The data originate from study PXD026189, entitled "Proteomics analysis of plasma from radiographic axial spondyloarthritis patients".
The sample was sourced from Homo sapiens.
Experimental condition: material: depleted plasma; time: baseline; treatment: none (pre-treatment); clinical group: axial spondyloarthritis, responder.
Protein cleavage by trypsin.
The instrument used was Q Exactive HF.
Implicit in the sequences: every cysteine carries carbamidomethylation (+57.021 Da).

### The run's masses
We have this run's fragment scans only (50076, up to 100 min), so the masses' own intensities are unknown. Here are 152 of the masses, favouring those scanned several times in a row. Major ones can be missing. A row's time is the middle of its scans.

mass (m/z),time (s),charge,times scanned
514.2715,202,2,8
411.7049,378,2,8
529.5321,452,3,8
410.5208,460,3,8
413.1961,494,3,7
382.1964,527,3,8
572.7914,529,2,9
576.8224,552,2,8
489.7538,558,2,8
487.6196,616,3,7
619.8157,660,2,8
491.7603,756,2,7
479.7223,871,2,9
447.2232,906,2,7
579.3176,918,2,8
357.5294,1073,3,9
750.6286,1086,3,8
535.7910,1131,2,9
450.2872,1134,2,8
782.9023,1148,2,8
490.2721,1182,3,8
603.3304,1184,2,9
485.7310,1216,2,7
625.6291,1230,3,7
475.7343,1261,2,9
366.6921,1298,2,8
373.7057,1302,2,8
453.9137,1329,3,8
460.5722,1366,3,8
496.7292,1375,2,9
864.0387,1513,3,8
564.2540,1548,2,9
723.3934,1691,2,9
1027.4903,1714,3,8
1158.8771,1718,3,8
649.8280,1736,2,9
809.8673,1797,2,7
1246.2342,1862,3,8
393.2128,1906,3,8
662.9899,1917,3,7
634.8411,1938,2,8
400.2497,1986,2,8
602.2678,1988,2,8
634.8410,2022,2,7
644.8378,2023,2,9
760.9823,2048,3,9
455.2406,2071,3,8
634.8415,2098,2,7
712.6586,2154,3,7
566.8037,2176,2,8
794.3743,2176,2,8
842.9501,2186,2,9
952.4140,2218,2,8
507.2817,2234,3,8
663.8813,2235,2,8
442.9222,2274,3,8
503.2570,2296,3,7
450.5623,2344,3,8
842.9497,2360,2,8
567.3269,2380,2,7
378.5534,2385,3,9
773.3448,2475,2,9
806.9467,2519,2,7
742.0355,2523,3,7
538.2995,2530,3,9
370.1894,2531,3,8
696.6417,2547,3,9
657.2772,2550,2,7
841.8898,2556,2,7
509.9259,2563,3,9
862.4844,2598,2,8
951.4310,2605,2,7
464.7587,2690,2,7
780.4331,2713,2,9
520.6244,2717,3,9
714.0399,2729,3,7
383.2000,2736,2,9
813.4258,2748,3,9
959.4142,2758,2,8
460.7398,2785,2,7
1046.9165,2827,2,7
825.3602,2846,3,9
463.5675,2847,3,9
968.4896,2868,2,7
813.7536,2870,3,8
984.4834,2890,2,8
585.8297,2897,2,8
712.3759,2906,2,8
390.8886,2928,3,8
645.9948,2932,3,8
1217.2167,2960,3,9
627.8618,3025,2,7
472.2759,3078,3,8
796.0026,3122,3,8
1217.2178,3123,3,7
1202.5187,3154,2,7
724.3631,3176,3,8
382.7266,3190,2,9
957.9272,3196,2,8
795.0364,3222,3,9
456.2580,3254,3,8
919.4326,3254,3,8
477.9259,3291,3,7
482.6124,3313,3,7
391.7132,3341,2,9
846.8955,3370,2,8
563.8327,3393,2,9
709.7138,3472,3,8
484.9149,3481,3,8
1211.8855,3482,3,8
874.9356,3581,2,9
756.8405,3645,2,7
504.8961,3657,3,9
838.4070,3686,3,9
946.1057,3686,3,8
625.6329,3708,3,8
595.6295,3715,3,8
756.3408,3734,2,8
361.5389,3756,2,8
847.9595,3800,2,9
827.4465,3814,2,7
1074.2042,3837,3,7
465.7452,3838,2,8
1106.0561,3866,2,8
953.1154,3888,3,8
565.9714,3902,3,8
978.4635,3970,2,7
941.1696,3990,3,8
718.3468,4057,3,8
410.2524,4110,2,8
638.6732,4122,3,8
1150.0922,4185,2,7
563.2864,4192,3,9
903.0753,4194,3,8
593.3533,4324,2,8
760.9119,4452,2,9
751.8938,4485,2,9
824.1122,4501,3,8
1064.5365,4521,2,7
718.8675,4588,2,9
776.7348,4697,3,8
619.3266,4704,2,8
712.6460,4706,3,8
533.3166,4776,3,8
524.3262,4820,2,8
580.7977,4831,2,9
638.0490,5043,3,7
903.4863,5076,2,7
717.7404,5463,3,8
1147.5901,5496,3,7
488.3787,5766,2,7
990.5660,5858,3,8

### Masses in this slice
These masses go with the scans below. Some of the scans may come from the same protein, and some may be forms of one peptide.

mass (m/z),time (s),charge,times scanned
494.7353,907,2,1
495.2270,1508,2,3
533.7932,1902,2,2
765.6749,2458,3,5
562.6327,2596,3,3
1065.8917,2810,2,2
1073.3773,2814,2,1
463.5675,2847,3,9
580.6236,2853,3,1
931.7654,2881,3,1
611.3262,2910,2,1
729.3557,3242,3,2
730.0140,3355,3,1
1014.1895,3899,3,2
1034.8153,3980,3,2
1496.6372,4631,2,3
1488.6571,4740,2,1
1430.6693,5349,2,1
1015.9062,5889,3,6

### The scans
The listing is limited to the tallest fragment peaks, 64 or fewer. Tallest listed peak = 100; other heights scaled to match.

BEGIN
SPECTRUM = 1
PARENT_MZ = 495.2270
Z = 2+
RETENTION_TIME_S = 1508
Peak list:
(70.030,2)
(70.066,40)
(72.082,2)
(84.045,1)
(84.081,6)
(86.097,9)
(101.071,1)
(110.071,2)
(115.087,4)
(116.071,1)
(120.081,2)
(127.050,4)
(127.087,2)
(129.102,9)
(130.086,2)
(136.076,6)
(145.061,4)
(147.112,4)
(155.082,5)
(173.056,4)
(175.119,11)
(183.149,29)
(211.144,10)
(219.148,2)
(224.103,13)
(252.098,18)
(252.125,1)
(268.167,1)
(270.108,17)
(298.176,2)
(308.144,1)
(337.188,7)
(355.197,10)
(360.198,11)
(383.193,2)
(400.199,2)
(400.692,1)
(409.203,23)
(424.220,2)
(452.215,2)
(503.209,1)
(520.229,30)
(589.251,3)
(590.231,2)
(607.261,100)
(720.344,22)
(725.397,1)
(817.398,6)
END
Candidates:
- N(deam)GPLSCGQR | confident, 99%
Protein: Coagulation factor XII (F12, P00748)
Peak annotations: 70.07 is Imm-P | 84.05 is Imm-Q-NH3 | 86.10 is Imm-L/I | 101.07 is Imm-Q | 127.09 is GP-CO internal | 145.06 is a2 | 155.08 is GP internal | 173.06 is b2 | 175.12 is y1 | 183.15 is PL-CO internal | 211.14 is PL internal | 252.10 is b3-H2O | 268.17 is GPL internal | 270.11 is b3 | 298.18 is PLS internal | 355.20 is a4 | 360.20 is y3 | 383.19 is b4 | 400.20 is y7-H2O++ | 400.69 is y7-NH3++ | 409.20 is y7++ | 452.22 is b5-H2O | 520.23 is y4 | 589.25 is y5-H2O | 590.23 is y5-NH3 | 607.26 is y5 | 720.34 is y6 | 817.40 is y7

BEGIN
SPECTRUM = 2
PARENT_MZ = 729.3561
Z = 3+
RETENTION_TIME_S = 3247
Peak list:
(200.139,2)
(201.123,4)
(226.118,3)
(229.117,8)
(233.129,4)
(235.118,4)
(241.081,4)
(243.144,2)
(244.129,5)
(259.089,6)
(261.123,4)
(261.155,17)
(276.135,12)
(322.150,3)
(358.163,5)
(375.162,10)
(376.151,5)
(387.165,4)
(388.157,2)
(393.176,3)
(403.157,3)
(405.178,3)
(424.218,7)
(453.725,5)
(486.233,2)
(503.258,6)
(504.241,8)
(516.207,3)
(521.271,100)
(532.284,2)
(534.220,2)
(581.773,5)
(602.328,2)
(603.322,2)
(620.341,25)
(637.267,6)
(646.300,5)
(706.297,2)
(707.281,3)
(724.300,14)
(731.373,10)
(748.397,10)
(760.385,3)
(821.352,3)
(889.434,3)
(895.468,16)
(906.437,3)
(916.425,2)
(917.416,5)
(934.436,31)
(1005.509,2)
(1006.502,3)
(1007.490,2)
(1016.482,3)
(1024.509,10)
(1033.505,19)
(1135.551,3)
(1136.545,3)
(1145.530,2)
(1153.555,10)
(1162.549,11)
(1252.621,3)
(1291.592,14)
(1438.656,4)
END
Candidates:
- SSNNPHSPIVEEFQVPYNK | confident, 99%
Protein: Complement C1s subcomponent (C1S, P09871)
Peak annotations: 201.12 is VE-CO internal | 229.12 is VE internal | 233.13 is PY-CO internal | 235.12 is PH internal | 243.14 is y2-H2O | 244.13 is y2-NH3 | 261.12 is PY internal | 261.16 is y2 | 276.14 is FQ internal | 322.15 is PHS internal | 358.16 is VEE internal | 375.16 is a4 | 387.17 is EFQ-H2O internal | 403.16 is b4 | 405.18 is EFQ internal | 424.22 is y3 | 503.26 is y4-H2O | 504.24 is y4-NH3 | 521.27 is y4 | 532.28 is PHSPI internal | 534.22 is EEFQ internal | 581.77 is b11++ | 620.34 is y5 | 637.27 is b6 | 646.30 is b12++ | 724.30 is b7 | 731.37 is y6-NH3 | 748.40 is y6 | 821.35 is b8 | 895.47 is y7 | 906.44 is a9 | 916.43 is b9-H2O | 917.42 is b9-NH3 | 934.44 is b9 | 1005.51 is a10 | 1006.50 is y17++ | 1007.49 is y8-NH3 | 1016.48 is b10-NH3 | 1024.51 is y8 | 1033.51 is b10 | 1135.55 is y9-H2O | 1136.55 is y9-H2O M+1 | 1145.53 is b11-NH3 | 1153.56 is y9 | 1162.55 is b11 | 1252.62 is y10 | 1291.59 is b12 | 1438.66 is b13

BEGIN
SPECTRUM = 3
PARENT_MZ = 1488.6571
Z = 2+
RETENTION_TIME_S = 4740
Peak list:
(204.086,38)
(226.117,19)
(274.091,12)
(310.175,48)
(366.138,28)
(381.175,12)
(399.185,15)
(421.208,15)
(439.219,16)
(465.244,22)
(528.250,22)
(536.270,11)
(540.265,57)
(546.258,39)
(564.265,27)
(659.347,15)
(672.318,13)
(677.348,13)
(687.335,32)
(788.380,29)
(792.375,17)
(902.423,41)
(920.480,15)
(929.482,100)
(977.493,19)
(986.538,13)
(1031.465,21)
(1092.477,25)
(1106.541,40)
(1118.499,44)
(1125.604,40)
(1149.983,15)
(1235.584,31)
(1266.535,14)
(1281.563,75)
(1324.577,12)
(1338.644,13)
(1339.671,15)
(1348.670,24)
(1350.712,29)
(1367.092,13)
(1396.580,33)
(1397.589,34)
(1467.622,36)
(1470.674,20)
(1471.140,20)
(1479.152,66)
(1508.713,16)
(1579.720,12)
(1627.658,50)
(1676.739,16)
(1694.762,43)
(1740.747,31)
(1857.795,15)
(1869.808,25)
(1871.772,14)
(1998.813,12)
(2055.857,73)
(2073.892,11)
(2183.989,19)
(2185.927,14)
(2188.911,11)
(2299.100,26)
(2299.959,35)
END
Candidates:
- ELSSFIDKGQ(deam)ELCADYSENTFTEYK via the M+1 peak | probable, 90%
Protein: Vitamin D-binding protein (GC, P02774)
Peak annotations: 310.18 is y2 | 399.19 is b4-H2O | 421.21 is y3-H2O | 439.22 is y3 | 536.27 is a5 | 540.27 is y4 | 546.26 is b5-H2O | 564.27 is b5 | 659.35 is b6-H2O | 677.35 is b6 | 687.34 is y5 | 788.38 is y6 | 792.38 is b7 | 902.42 is y7 | 920.48 is b8 | 977.49 is b9 | 1031.47 is y8 | 1092.48 is y18++ | 1106.54 is b10 | 1118.50 is y9 | 1149.98 is y19++ | 1235.58 is b11 | 1281.56 is y10 | 1324.58 is b23-H2O++ | 1348.67 is b12 | 1367.09 is y23++ | 1396.58 is y11 | 1397.59 is y11 M+1 | 1467.62 is y12 | 1479.15 is precursor-H2O++ | 1508.71 is b13 | 1579.72 is b14 | 1627.66 is y13 | 1676.74 is b15-H2O | 1694.76 is b15 | 1740.75 is y14 | 1857.80 is b16 | 1869.81 is y15 | 1998.81 is y16 | 2055.86 is y17 | 2073.89 is b18

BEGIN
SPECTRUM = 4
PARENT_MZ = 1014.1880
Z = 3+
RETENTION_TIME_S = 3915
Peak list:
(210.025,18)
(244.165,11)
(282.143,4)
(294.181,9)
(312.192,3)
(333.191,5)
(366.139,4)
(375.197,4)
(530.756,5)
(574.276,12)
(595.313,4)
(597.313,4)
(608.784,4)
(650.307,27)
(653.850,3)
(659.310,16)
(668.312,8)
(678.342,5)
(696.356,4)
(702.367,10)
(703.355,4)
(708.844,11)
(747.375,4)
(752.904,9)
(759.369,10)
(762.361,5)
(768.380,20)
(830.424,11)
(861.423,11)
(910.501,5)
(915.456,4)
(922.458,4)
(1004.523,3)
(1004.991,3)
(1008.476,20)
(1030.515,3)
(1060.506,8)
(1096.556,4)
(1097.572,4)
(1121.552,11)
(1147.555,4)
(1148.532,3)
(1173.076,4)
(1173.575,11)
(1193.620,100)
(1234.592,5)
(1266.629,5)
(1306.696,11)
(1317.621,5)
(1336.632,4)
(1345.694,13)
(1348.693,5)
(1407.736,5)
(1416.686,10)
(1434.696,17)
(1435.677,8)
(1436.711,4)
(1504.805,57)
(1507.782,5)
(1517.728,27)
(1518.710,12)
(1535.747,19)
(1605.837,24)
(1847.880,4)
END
Candidates:
- MPDASLTSSVLSGASLTDSTSSATLSIPDVK via the M+2 peak | unlikely, 35%
Protein: Protein piccolo (PCLO, Q9Y6V0), if the peptide is right
Peak annotations: 1317.62 is b14 | 1517.73 is b16

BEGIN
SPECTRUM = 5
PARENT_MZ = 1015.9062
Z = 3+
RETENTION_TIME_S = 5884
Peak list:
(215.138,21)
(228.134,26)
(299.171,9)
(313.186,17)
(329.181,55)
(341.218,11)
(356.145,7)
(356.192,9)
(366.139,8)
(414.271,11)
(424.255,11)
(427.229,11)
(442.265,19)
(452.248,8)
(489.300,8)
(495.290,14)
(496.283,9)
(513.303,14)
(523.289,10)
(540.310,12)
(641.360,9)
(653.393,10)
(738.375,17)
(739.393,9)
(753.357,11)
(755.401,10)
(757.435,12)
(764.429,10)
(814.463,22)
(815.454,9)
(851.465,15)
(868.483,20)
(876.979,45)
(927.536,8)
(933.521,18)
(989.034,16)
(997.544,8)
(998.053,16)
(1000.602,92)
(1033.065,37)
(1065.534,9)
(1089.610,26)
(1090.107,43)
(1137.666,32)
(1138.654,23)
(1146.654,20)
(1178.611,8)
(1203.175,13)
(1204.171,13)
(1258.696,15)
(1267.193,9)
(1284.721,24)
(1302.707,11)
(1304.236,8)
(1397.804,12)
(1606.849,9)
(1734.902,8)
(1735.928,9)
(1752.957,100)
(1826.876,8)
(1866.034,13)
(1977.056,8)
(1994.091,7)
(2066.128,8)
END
Candidates:
- TLNLAQNLLAQLPEELFHPLTSLQTLK | confident, 99%
Protein: Carboxypeptidase N subunit 2 (CPN2, P22792)
Peak annotations: 215.14 is b2 | 228.13 is LN internal | 299.17 is NLA internal | 313.19 is LAQ internal | 329.18 is b3 | 341.22 is LNL internal | 356.15 is PEE internal | 356.19 is QNL internal | 414.27 is a4 | 424.26 is b4-H2O | 427.23 is NLAQ internal | 442.27 is b4 | 489.30 is y4 | 495.29 is b5-H2O | 496.28 is b5-NH3 | 513.30 is b5 | 641.36 is b6 | 738.38 is b7-NH3 | 753.36 is PEELFH internal | 755.40 is b7 | 851.47 is b8-NH3 | 868.48 is b8 | 876.98 is y15++ | 933.52 is y16++ | 989.03 is y17-NH3++ | 997.54 is y17++ | 998.05 is y17++ M+1 | 1000.60 is y9 | 1033.07 is y18++ | 1089.61 is y19++ | 1090.11 is y19++ M+1 | 1137.67 is y10 | 1203.18 is y21++ | 1258.70 is y22-NH3++ | 1267.19 is y22++ | 1284.72 is y11 | 1302.71 is y23++ | 1397.80 is y12 | 1735.93 is y15-NH3 | 1752.96 is y15 | 1866.03 is y16 | 1977.06 is y17-NH3 | 1994.09 is y17

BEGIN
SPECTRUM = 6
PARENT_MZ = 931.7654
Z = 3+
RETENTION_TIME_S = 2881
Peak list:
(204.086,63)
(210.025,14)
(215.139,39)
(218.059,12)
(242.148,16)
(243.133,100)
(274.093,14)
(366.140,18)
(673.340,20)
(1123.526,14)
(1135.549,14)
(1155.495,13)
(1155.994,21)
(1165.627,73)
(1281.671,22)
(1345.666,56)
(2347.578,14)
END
Candidates:
- LELQGCEVNGCSTPLGM(ox)ENGKIENK | possible, 60%
Protein: Coagulation factor V (F5, P12259), if the peptide is right
Peak annotations: 215.14 is a2 | 218.06 is GC internal | 242.15 is LQ internal | 243.13 is b2 | 673.34 is y12++ | 1135.55 is y10 | 1155.50 is y21++ | 1155.99 is y21++ M+1 | 1281.67 is y12-CH4SO | 1345.67 is y12

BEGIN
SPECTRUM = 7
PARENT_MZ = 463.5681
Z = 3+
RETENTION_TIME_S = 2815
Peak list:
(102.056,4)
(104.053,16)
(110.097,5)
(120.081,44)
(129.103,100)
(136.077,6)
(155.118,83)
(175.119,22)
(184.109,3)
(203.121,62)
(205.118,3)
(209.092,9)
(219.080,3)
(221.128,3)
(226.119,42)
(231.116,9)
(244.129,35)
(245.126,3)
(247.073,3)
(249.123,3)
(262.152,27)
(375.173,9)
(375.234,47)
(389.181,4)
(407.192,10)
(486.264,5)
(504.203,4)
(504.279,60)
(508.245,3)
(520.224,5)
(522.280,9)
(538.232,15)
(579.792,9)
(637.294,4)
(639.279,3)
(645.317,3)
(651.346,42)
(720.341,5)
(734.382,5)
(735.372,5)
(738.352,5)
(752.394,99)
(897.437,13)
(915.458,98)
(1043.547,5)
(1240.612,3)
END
Candidates:
- VMDKYTFELSR | confident, 99%
Protein: Vitamin D-binding protein (GC, P02774)
Peak annotations: 102.06 is Imm-E | 104.05 is Imm-M | 120.08 is Imm-F | 136.08 is Imm-Y | 175.12 is y1 | 203.12 is a2 | 219.08 is MD-CO internal | 221.13 is TF-CO internal | 231.12 is b2 | 244.13 is y4-NH3++ | 245.13 is y2-NH3 | 247.07 is MD internal | 249.12 is TF internal | 262.15 is y2 | 375.17 is MDK internal | 375.23 is y3 | 407.19 is DKY internal | 486.26 is y4-H2O | 504.28 is y4 | 522.28 is y8++ | 538.23 is MDKY internal | 579.79 is y9++ | 637.29 is b5 | 645.32 is y10++ | 651.35 is y5 | 720.34 is b6-H2O | 734.38 is y6-H2O | 735.37 is y6-NH3 | 738.35 is b6 | 752.39 is y6 | 897.44 is y7-H2O | 915.46 is y7 | 1043.55 is y8

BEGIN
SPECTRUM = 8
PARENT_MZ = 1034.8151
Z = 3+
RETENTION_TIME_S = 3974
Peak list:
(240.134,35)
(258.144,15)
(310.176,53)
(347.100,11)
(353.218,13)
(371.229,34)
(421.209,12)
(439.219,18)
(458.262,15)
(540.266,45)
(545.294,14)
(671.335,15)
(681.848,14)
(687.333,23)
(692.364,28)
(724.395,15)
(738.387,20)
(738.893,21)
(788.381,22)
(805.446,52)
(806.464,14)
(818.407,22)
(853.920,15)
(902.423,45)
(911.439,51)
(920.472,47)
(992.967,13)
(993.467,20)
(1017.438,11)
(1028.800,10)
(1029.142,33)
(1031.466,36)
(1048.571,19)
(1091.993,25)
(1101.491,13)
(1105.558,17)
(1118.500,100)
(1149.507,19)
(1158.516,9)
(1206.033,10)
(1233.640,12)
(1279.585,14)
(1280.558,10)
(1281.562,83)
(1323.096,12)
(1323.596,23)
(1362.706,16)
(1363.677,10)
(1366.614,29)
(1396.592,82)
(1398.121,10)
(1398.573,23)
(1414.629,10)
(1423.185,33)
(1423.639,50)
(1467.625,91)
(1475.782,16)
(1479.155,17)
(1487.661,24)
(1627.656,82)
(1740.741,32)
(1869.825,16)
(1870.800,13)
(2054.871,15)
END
Candidates:
- KELSSFIDKGQELCADYSENTFTEYK | confident, 99%
Protein: Vitamin D-binding protein (GC, P02774)
Peak annotations: 240.13 is b2-H2O | 258.14 is b2 | 310.18 is y2 | 347.10 is CAD internal | 353.22 is b3-H2O | 371.23 is b3 | 421.21 is y3-H2O | 439.22 is y3 | 458.26 is b4 | 540.27 is y4 | 545.29 is b5 | 681.85 is b12++ | 687.33 is y5 | 692.36 is b6 | 738.39 is b13++ | 738.89 is b13++ M+1 | 788.38 is y6 | 805.45 is b7 | 818.41 is b14++ | 853.92 is b15++ | 902.42 is y7 | 911.44 is b16++ | 920.47 is b8 | 992.97 is b17++ | 993.47 is b17++ M+1 | 1028.80 is precursor-H2O+++ | 1029.14 is precursor-NH3+++ | 1031.47 is y8 | 1048.57 is b9 | 1091.99 is y18++ | 1118.50 is y9 | 1149.51 is y19++ | 1206.03 is y20++ | 1233.64 is b11 | 1279.59 is y21++ | 1281.56 is y10 | 1323.10 is y22++ | 1323.60 is b23-H2O++ | 1362.71 is b12 | 1366.61 is y23++ | 1396.59 is y11 | 1414.63 is y24-NH3++ | 1467.63 is y12 | 1475.78 is b13 | 1479.16 is y25-NH3++ | 1487.66 is y25++ | 1627.66 is y13 | 1740.74 is y14 | 2054.87 is y17

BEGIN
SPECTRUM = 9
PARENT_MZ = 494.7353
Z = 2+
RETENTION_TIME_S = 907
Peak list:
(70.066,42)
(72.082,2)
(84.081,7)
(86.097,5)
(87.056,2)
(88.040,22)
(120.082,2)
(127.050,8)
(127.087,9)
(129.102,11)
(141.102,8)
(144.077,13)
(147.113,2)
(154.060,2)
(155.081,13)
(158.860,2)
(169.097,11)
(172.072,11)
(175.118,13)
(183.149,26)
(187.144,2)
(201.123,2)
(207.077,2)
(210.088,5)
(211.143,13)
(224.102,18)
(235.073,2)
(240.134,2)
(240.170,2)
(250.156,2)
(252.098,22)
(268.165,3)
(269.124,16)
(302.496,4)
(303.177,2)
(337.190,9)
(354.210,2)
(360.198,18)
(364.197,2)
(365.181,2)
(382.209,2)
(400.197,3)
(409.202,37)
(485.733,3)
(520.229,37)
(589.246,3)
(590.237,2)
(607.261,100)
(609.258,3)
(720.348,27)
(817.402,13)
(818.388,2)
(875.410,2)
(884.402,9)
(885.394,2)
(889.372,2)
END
Compared with scan 1, the neutral mass is about 0.98 Da lighter. The peaks in common include scan 1's y1, y3, y4, y5, y6, y7 and y7++. Moved by the same mass: that scan's b2 to 172.07, b3 to 269.12, b4 to 382.21.
Candidates:
- NGPLSCGQR | confident, 99%
Protein: Coagulation factor XII (F12, P00748)
Peak annotations: 70.07 is Imm-P | 86.10 is Imm-L/I | 87.06 is a1 | 127.09 is GP-CO internal | 144.08 is a2 | 154.06 is b2-H2O | 155.08 is GP internal | 172.07 is b2 | 175.12 is y1 | 183.15 is PL-CO internal | 201.12 is LS internal | 211.14 is PL internal | 252.10 is b3-NH3 | 268.17 is GPL internal | 269.12 is b3 | 303.18 is y2 | 354.21 is a4 | 360.20 is y3 | 364.20 is b4-H2O | 365.18 is b4-NH3 | 382.21 is b4 | 400.20 is y7-H2O++ | 409.20 is y7++ | 485.73 is precursor-H2O++ | 520.23 is y4 | 589.25 is y5-H2O | 590.24 is y5-NH3 | 607.26 is y5 | 720.35 is y6 | 817.40 is y7

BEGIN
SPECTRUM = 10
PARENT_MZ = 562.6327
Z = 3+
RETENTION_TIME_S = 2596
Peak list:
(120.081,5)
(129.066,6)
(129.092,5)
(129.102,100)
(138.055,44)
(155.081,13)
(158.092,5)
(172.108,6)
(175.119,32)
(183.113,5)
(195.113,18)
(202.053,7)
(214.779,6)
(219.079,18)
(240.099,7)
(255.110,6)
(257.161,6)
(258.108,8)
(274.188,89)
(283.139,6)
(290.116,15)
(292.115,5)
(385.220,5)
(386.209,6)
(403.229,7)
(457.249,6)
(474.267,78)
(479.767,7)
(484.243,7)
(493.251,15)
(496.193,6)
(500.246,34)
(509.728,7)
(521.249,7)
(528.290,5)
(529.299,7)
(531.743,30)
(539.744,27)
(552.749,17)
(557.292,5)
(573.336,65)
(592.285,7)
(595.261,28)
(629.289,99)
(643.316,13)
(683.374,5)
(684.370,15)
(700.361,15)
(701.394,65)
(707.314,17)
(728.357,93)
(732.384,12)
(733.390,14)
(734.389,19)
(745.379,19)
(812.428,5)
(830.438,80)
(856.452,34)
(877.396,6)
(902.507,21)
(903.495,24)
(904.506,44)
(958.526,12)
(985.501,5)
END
Candidates:
- DRLDEVKEQVAEVR | confident, 99%
Protein: Apolipoprotein E (APOE, P02649)
Peak annotations: 158.09 is y1-NH3 | 175.12 is y1 | 240.10 is EQ-H2O internal | 255.11 is b2-NH3 | 257.16 is y2-NH3 | 258.11 is EQ internal | 274.19 is y2 | 385.22 is b3 | 403.23 is y3 | 474.27 is y4 | 479.77 is y8++ | 484.24 is b8-H2O++ | 493.25 is b8++ | 500.25 is b4 | 529.30 is y9++ | 573.34 is y5 | 629.29 is b5 | 684.37 is y6-NH3 | 700.36 is a6 | 701.39 is y6 | 728.36 is b6 | 812.43 is y7-H2O | 830.44 is y7 | 856.45 is b7 | 958.53 is y8 | 985.50 is b8
Probable co-eluting peptide: DWHGVPGQVDAAM(ox)AGR/3 at m/z 561.59, with 496.19 is b4 | 521.25 is y5 | 592.29 is y6 | 595.26 is b5 | 707.31 is y7 | 877.40 is b8

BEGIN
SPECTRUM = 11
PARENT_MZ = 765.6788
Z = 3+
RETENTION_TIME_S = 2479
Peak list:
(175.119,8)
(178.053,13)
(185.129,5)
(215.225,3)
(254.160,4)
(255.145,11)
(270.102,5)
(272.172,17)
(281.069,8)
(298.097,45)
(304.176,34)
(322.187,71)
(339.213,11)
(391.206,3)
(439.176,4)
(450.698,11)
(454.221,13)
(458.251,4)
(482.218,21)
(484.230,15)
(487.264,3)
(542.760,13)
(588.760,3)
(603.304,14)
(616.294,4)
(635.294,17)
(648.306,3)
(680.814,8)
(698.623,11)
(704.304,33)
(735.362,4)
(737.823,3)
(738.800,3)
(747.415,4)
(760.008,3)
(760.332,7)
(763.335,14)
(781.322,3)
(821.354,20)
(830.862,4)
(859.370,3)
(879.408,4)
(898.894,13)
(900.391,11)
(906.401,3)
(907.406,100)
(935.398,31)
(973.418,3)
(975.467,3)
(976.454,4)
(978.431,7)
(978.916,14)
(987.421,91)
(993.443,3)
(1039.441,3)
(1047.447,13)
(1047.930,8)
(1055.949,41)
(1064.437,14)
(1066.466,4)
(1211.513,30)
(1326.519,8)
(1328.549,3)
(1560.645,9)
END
Candidates:
- EDYHKSLEDALSSDTSGHFR via the M+1 peak | possible, 55%
Protein: Annexin A6 (ANXA6, P08133), if the peptide is right
Peak annotations: 175.12 is y1 | 304.18 is y2-H2O | 322.19 is y2 | 603.30 is y5 | 760.33 is b6 | 906.40 is y8 | 907.41 is y8 M+1 | 978.43 is b18-NH3++ | 993.44 is y9

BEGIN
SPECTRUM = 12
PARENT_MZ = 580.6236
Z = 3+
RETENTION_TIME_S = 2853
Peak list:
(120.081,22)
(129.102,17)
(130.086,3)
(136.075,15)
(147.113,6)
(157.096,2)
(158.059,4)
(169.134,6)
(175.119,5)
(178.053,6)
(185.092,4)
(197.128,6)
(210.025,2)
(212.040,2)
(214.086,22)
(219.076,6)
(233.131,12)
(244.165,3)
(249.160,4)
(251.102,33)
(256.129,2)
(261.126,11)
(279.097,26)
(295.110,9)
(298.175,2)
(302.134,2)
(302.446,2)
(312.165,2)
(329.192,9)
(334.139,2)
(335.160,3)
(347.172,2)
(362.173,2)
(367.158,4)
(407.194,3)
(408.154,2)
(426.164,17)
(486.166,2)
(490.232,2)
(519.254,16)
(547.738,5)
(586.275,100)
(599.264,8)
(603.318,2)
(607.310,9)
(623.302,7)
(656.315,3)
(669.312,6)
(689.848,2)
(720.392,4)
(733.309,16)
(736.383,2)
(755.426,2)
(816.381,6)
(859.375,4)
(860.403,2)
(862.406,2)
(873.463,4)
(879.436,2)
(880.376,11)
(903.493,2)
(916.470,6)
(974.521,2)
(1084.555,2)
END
Candidates:
- M(ox)LTPEHVFIHPGW(diox)K | possible, 40%
Protein: Complement C1s subcomponent (C1S, P09871), if the peptide is right
Peak annotations: 120.08 is Imm-F | 129.10 is y1-H2O | 130.09 is y1-NH3 | 147.11 is y1 | 197.13 is b2-CH4SO | 233.13 is a2 | 261.13 is b2 | 298.18 is b3-CH4SO | 347.17 is y2-H2O | 362.17 is b3 | 519.25 is y4 | 656.32 is y5 | 689.85 is y11++ | 916.47 is y7 | 1084.56 is b9

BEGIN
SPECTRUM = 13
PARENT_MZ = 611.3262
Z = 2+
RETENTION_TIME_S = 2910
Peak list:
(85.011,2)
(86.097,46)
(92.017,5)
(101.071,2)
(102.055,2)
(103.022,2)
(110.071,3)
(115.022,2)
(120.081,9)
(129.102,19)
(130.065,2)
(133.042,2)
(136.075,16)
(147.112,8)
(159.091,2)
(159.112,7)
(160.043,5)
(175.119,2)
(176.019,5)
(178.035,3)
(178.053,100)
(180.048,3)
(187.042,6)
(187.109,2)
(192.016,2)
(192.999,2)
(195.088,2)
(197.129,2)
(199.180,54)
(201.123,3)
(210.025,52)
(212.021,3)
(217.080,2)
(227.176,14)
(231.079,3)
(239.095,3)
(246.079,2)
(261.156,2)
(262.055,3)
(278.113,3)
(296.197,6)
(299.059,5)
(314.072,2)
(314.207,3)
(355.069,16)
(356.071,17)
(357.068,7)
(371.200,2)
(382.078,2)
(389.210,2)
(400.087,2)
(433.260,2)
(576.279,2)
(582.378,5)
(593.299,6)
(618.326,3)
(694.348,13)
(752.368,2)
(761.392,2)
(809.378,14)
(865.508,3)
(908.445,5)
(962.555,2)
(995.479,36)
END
Candidates:
- LISHGPMPQNK | unlikely, 35%
Protein: Ameloblastin (AMBN, Q9NP70), if the peptide is right
Peak annotations: 86.10 is Imm-L/I | 101.07 is Imm-Q | 110.07 is Imm-H | 129.10 is y1-H2O | 147.11 is y1 | 199.18 is a2 | 227.18 is b2 | 261.16 is y2 | 296.20 is b3-H2O | 314.21 is b3 | 389.21 is y3 | 433.26 is b4-H2O | 908.45 is y8 | 995.48 is y9

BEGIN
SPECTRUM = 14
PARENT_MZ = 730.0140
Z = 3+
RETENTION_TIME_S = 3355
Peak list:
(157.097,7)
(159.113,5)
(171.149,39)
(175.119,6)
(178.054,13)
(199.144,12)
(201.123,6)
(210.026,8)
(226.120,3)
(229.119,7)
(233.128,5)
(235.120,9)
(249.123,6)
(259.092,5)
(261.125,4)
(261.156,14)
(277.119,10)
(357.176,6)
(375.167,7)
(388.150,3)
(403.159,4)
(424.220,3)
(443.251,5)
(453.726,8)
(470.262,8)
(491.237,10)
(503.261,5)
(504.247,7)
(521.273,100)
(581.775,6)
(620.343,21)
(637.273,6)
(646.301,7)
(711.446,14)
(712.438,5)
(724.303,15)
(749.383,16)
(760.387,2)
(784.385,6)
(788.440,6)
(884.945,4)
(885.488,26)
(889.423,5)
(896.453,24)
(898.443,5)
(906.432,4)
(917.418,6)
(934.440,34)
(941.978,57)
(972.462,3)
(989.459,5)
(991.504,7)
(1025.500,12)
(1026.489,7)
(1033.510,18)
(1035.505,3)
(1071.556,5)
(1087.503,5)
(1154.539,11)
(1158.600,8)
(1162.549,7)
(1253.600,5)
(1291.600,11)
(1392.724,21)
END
Candidates:
- SSNNPHSPIVEEFQ(deam)VPYNK via the M+1 peak | possible, 60%
Protein: Complement C1s subcomponent (C1S, P09871), if the peptide is right
Peak annotations: 201.12 is VE-CO internal | 229.12 is VE internal | 233.13 is PY-CO internal | 235.12 is PH internal | 249.12 is EF-CO internal | 259.09 is EE internal | 261.13 is PY internal | 261.16 is y2 | 277.12 is EF internal | 375.17 is PYN internal | 403.16 is b4 | 424.22 is y3 | 503.26 is y4-H2O | 504.25 is y4-NH3 | 521.27 is y4 | 581.78 is b11++ | 620.34 is y5 | 637.27 is b6 | 646.30 is b12++ | 724.30 is b7 | 749.38 is y6 | 896.45 is y7 | 917.42 is b9-NH3 | 934.44 is b9 | 1025.50 is y8 | 1033.51 is b10 | 1154.54 is y9 | 1162.55 is b11 | 1253.60 is y10 | 1291.60 is b12

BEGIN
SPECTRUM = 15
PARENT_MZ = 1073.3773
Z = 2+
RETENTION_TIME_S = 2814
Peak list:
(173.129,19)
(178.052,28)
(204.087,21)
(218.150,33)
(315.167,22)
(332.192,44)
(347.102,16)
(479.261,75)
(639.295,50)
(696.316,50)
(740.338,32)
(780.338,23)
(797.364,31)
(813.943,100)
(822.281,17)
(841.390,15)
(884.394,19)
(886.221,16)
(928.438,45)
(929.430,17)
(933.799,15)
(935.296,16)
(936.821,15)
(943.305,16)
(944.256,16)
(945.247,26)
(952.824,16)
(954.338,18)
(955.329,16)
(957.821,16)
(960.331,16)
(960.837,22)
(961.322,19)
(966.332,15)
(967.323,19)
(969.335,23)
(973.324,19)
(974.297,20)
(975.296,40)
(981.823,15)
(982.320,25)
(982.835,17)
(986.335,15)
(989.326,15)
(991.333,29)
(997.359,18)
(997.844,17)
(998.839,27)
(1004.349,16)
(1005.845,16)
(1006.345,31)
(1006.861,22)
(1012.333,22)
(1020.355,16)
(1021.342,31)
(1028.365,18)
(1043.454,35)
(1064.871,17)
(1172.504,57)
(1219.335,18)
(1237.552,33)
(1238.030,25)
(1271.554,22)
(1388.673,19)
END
Candidates:
- SLGECCDVEDSTTCFNAK plus an iron(III) ion in place of three protons (+52.911 Da), site not determined | probable, 90%
Protein: Vitamin D-binding protein (GC, P02774)
Peak annotations: 173.13 is a2 | 218.15 is y2 | 315.17 is y3-NH3 | 332.19 is y3 | 347.10 is GEC internal | 479.26 is y4 | 639.30 is y5 | 740.34 is y6 | 841.39 is y7 | 973.32 is y16++ | 1021.34 is y17-NH3++ | 1043.45 is y9 | 1064.87 is precursor-NH3++ | 1172.50 is y10 | 1271.55 is y11

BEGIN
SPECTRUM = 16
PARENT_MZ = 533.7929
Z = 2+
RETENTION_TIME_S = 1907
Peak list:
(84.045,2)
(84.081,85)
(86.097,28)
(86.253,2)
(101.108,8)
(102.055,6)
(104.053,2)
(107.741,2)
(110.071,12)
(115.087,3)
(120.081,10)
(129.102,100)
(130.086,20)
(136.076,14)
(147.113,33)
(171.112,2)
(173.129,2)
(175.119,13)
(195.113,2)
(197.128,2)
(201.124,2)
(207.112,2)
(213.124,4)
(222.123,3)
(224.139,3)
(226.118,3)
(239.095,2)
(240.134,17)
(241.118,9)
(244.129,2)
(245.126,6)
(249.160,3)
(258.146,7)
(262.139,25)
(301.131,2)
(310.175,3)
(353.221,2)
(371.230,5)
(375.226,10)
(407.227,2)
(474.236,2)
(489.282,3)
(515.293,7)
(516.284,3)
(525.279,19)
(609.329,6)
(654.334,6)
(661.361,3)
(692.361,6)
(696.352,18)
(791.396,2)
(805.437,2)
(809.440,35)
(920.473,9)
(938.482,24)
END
Compared with scan 8, the neutral mass is about 2035.85 Da lighter. Recurring here: that scan's b2, b3, b6, b7 and b8.
Candidates:
- KELSSFIDK | confident, 99%
Protein: Vitamin D-binding protein (GC, P02774)
Peak annotations: 84.05 is Imm-E-H2O | 84.08 is Imm-K-NH3 | 86.10 is Imm-L/I | 101.11 is a1 | 102.06 is Imm-E | 120.08 is Imm-F | 129.10 is y1-H2O | 130.09 is y1-NH3 | 147.11 is y1 | 173.13 is LS-CO internal | 201.12 is LS internal | 240.13 is b2-H2O | 241.12 is b2-NH3 | 244.13 is y2-H2O | 258.15 is b2 | 262.14 is y2 | 353.22 is b3-H2O | 371.23 is b3 | 375.23 is y3 | 525.28 is precursor-NH3++ | 609.33 is y5 | 692.36 is b6 | 696.35 is y6 | 805.44 is b7 | 809.44 is y7 | 920.47 is b8 | 938.48 is y8

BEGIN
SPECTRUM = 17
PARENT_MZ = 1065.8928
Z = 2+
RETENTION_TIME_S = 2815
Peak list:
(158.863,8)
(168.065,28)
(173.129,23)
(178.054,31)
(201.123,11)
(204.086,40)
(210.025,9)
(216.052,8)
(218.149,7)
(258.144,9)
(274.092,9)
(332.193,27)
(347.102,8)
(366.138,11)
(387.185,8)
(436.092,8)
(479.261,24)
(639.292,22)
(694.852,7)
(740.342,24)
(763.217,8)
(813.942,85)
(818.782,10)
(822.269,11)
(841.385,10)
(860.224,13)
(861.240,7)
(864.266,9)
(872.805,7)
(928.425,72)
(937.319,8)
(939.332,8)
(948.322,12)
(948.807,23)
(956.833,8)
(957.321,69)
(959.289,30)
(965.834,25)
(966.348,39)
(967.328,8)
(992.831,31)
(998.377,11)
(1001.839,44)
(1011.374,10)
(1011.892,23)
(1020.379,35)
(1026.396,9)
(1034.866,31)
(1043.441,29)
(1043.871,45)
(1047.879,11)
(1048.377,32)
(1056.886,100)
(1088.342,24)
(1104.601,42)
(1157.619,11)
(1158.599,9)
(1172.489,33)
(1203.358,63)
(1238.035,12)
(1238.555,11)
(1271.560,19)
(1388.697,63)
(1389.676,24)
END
Against scan 15, the neutral mass is about 14.97 Da lighter. Recurring here: that scan's y3, y4, y5, y6, y7, y9, y10 and y11. Moved by the same mass, divided by the ion's charge: scan 15's y16++ to 965.83.
Candidates:
- SLGECCDVEDSTTCFNAK, carrying a potassium ion in place of a proton (+37.956 Da) at an undetermined site | probable, 90%
Protein: Vitamin D-binding protein (GC, P02774)
Peak annotations: 173.13 is a2 | 201.12 is b2 | 218.15 is y2 | 258.14 is b3 | 332.19 is y3 | 347.10 is GEC internal | 387.19 is b4 | 479.26 is y4 | 639.29 is y5 | 740.34 is y6 | 841.39 is y7 | 860.22 is b7 | 872.81 is y14++ | 928.43 is y8 | 937.32 is y15++ | 956.83 is y16-H2O++ | 957.32 is y16-NH3++ | 959.29 is b8 | 965.83 is y16++ | 1043.44 is y9 | 1056.89 is precursor-H2O++ | 1088.34 is b9 | 1172.49 is y10 | 1203.36 is b10 | 1271.56 is y11

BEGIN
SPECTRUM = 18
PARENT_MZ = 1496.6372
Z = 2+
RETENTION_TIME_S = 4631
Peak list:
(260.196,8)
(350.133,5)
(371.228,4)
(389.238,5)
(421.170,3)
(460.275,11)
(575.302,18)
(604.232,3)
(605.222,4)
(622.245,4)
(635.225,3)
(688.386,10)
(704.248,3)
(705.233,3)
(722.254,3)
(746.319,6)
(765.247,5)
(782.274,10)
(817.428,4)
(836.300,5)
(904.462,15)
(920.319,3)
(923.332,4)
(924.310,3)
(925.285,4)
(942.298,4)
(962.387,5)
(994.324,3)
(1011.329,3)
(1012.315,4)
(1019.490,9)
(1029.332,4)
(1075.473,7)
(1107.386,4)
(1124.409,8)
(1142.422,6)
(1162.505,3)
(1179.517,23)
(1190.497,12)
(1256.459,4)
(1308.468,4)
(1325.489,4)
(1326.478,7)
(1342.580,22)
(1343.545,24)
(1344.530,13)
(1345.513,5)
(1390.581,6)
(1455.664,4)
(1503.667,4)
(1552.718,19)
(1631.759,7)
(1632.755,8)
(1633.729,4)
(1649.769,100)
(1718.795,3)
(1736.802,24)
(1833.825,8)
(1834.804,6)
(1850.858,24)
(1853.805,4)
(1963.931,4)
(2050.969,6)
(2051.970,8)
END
Candidates:
- SDFASNCCSINSPPLYCDSEIDAELK | confident, 99%
Protein: Vitamin D-binding protein (GC, P02774)
Peak annotations: 260.20 is y2 | 350.13 is b3 | 371.23 is y3-H2O | 389.24 is y3 | 421.17 is b4 | 460.28 is y4 | 575.30 is y5 | 604.23 is b6-H2O | 605.22 is b6-NH3 | 622.25 is b6 | 688.39 is y6 | 746.32 is PPLYCD internal | 765.25 is b7-NH3 | 782.27 is b7 | 817.43 is y7 | 904.46 is y8 | 925.29 is b8-NH3 | 942.30 is b8 | 1011.33 is b9-H2O | 1012.32 is b9-NH3 | 1019.49 is y9 | 1029.33 is b9 | 1124.41 is b10-H2O | 1142.42 is b10 | 1179.52 is y10 | 1256.46 is b11 | 1325.49 is b12-H2O | 1326.48 is b12-NH3 | 1342.58 is y11 | 1455.66 is y12 | 1552.72 is y13 | 1631.76 is y14-H2O | 1632.76 is y14-NH3 | 1649.77 is y14 | 1718.80 is y15-H2O | 1736.80 is y15 | 1833.83 is y16-NH3 | 1850.86 is y16 | 1963.93 is y17 | 2050.97 is y18 | 2051.97 is y18 M+1

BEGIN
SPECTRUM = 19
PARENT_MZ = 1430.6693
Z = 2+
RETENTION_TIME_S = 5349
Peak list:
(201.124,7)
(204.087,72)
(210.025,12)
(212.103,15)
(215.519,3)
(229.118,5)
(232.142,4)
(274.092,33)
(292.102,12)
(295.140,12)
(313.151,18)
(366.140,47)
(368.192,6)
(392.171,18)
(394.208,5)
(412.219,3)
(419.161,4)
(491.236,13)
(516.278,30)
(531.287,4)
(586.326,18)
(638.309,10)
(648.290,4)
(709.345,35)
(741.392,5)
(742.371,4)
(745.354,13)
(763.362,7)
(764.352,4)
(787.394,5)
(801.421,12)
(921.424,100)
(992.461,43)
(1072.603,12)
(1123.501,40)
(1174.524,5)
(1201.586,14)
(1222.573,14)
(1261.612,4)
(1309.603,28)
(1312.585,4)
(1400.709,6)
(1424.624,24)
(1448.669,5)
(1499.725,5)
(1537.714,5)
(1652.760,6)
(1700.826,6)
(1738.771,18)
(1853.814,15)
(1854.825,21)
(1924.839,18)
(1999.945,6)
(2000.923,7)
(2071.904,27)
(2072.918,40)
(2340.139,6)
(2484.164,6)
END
Candidates:
- DIFPNTVFADSNIDSVMAPDAFVCGR via the M+2 peak | confident, 99%
Protein: Coagulation factor XI (F11, P03951)
Peak annotations: 201.12 is a2 | 212.10 is PN internal | 229.12 is b2 | 232.14 is y2 | 295.14 is PNT-H2O internal | 313.15 is PNT internal | 392.17 is y3 | 412.22 is PNTV internal | 491.24 is y4 | 638.31 is y5 | 709.35 is y6 | 787.39 is b7 | 921.42 is y8 | 992.46 is y9 | 1123.50 is y10 | 1222.57 is y11 | 1309.60 is y12 | 1424.62 is y13 | 1537.71 is y14 | 1738.77 is y16 | 1853.81 is y17 | 1854.83 is y17 M+1 | 1924.84 is y18 | 2071.90 is y19 | 2072.92 is y19 M+1

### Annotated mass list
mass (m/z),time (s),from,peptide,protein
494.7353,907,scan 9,NGPLSCGQR,F12
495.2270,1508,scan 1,N(deam)GPLSCGQR,F12
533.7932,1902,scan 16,KELSSFIDK,GC
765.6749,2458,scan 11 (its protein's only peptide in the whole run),EDYHKSLEDALSSDTSGHFR via the M+1 peak (uncertain),"ANXA6, if the peptide is right (rests on one peptide)"
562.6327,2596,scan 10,DRLDEVKEQVAEVR,APOE
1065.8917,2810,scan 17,"SLGECCDVEDSTTCFNAK plus a potassium ion in place of a proton (+37.956 Da), site not determined",GC
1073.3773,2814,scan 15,"SLGECCDVEDSTTCFNAK, carrying an iron(III) ion in place of three protons (+52.911 Da) at an undetermined site",GC
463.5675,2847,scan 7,VMDKYTFELSR,GC
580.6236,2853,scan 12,M(ox)LTPEHVFIHPGW(diox)K (only a guess),"C1S, if the peptide is right"
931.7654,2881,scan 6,LELQGCEVNGCSTPLGM(ox)ENGKIENK (uncertain),"F5, if the peptide is right"
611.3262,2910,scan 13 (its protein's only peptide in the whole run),LISHGPMPQNK (only a guess),"AMBN, if the peptide is right (rests on one peptide)"
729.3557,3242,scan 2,SSNNPHSPIVEEFQVPYNK,C1S
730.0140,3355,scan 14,SSNNPHSPIVEEFQ(deam)VPYNK via the M+1 peak (uncertain),"C1S, if the peptide is right"
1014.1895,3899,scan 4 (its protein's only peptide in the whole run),MPDASLTSSVLSGASLTDSTSSATLSIPDVK via the M+2 peak (only a guess),"PCLO, if the peptide is right (rests on one peptide)"
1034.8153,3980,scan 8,KELSSFIDKGQELCADYSENTFTEYK,GC
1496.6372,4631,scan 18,SDFASNCCSINSPPLYCDSEIDAELK,GC
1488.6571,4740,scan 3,ELSSFIDKGQ(deam)ELCADYSENTFTEYK via the M+1 peak,GC
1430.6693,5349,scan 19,DIFPNTVFADSNIDSVMAPDAFVCGR via the M+2 peak,F11
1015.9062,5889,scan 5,TLNLAQNLLAQLPEELFHPLTSLQTLK,CPN2

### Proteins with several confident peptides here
- Scans 3, 7, 8, 15, 16, 17 and 18: 6 peptides of Vitamin D-binding protein (GC, P02774). These scans cover residues 342-352, 371-388, 394-419 and 446-471 of its 474 residues.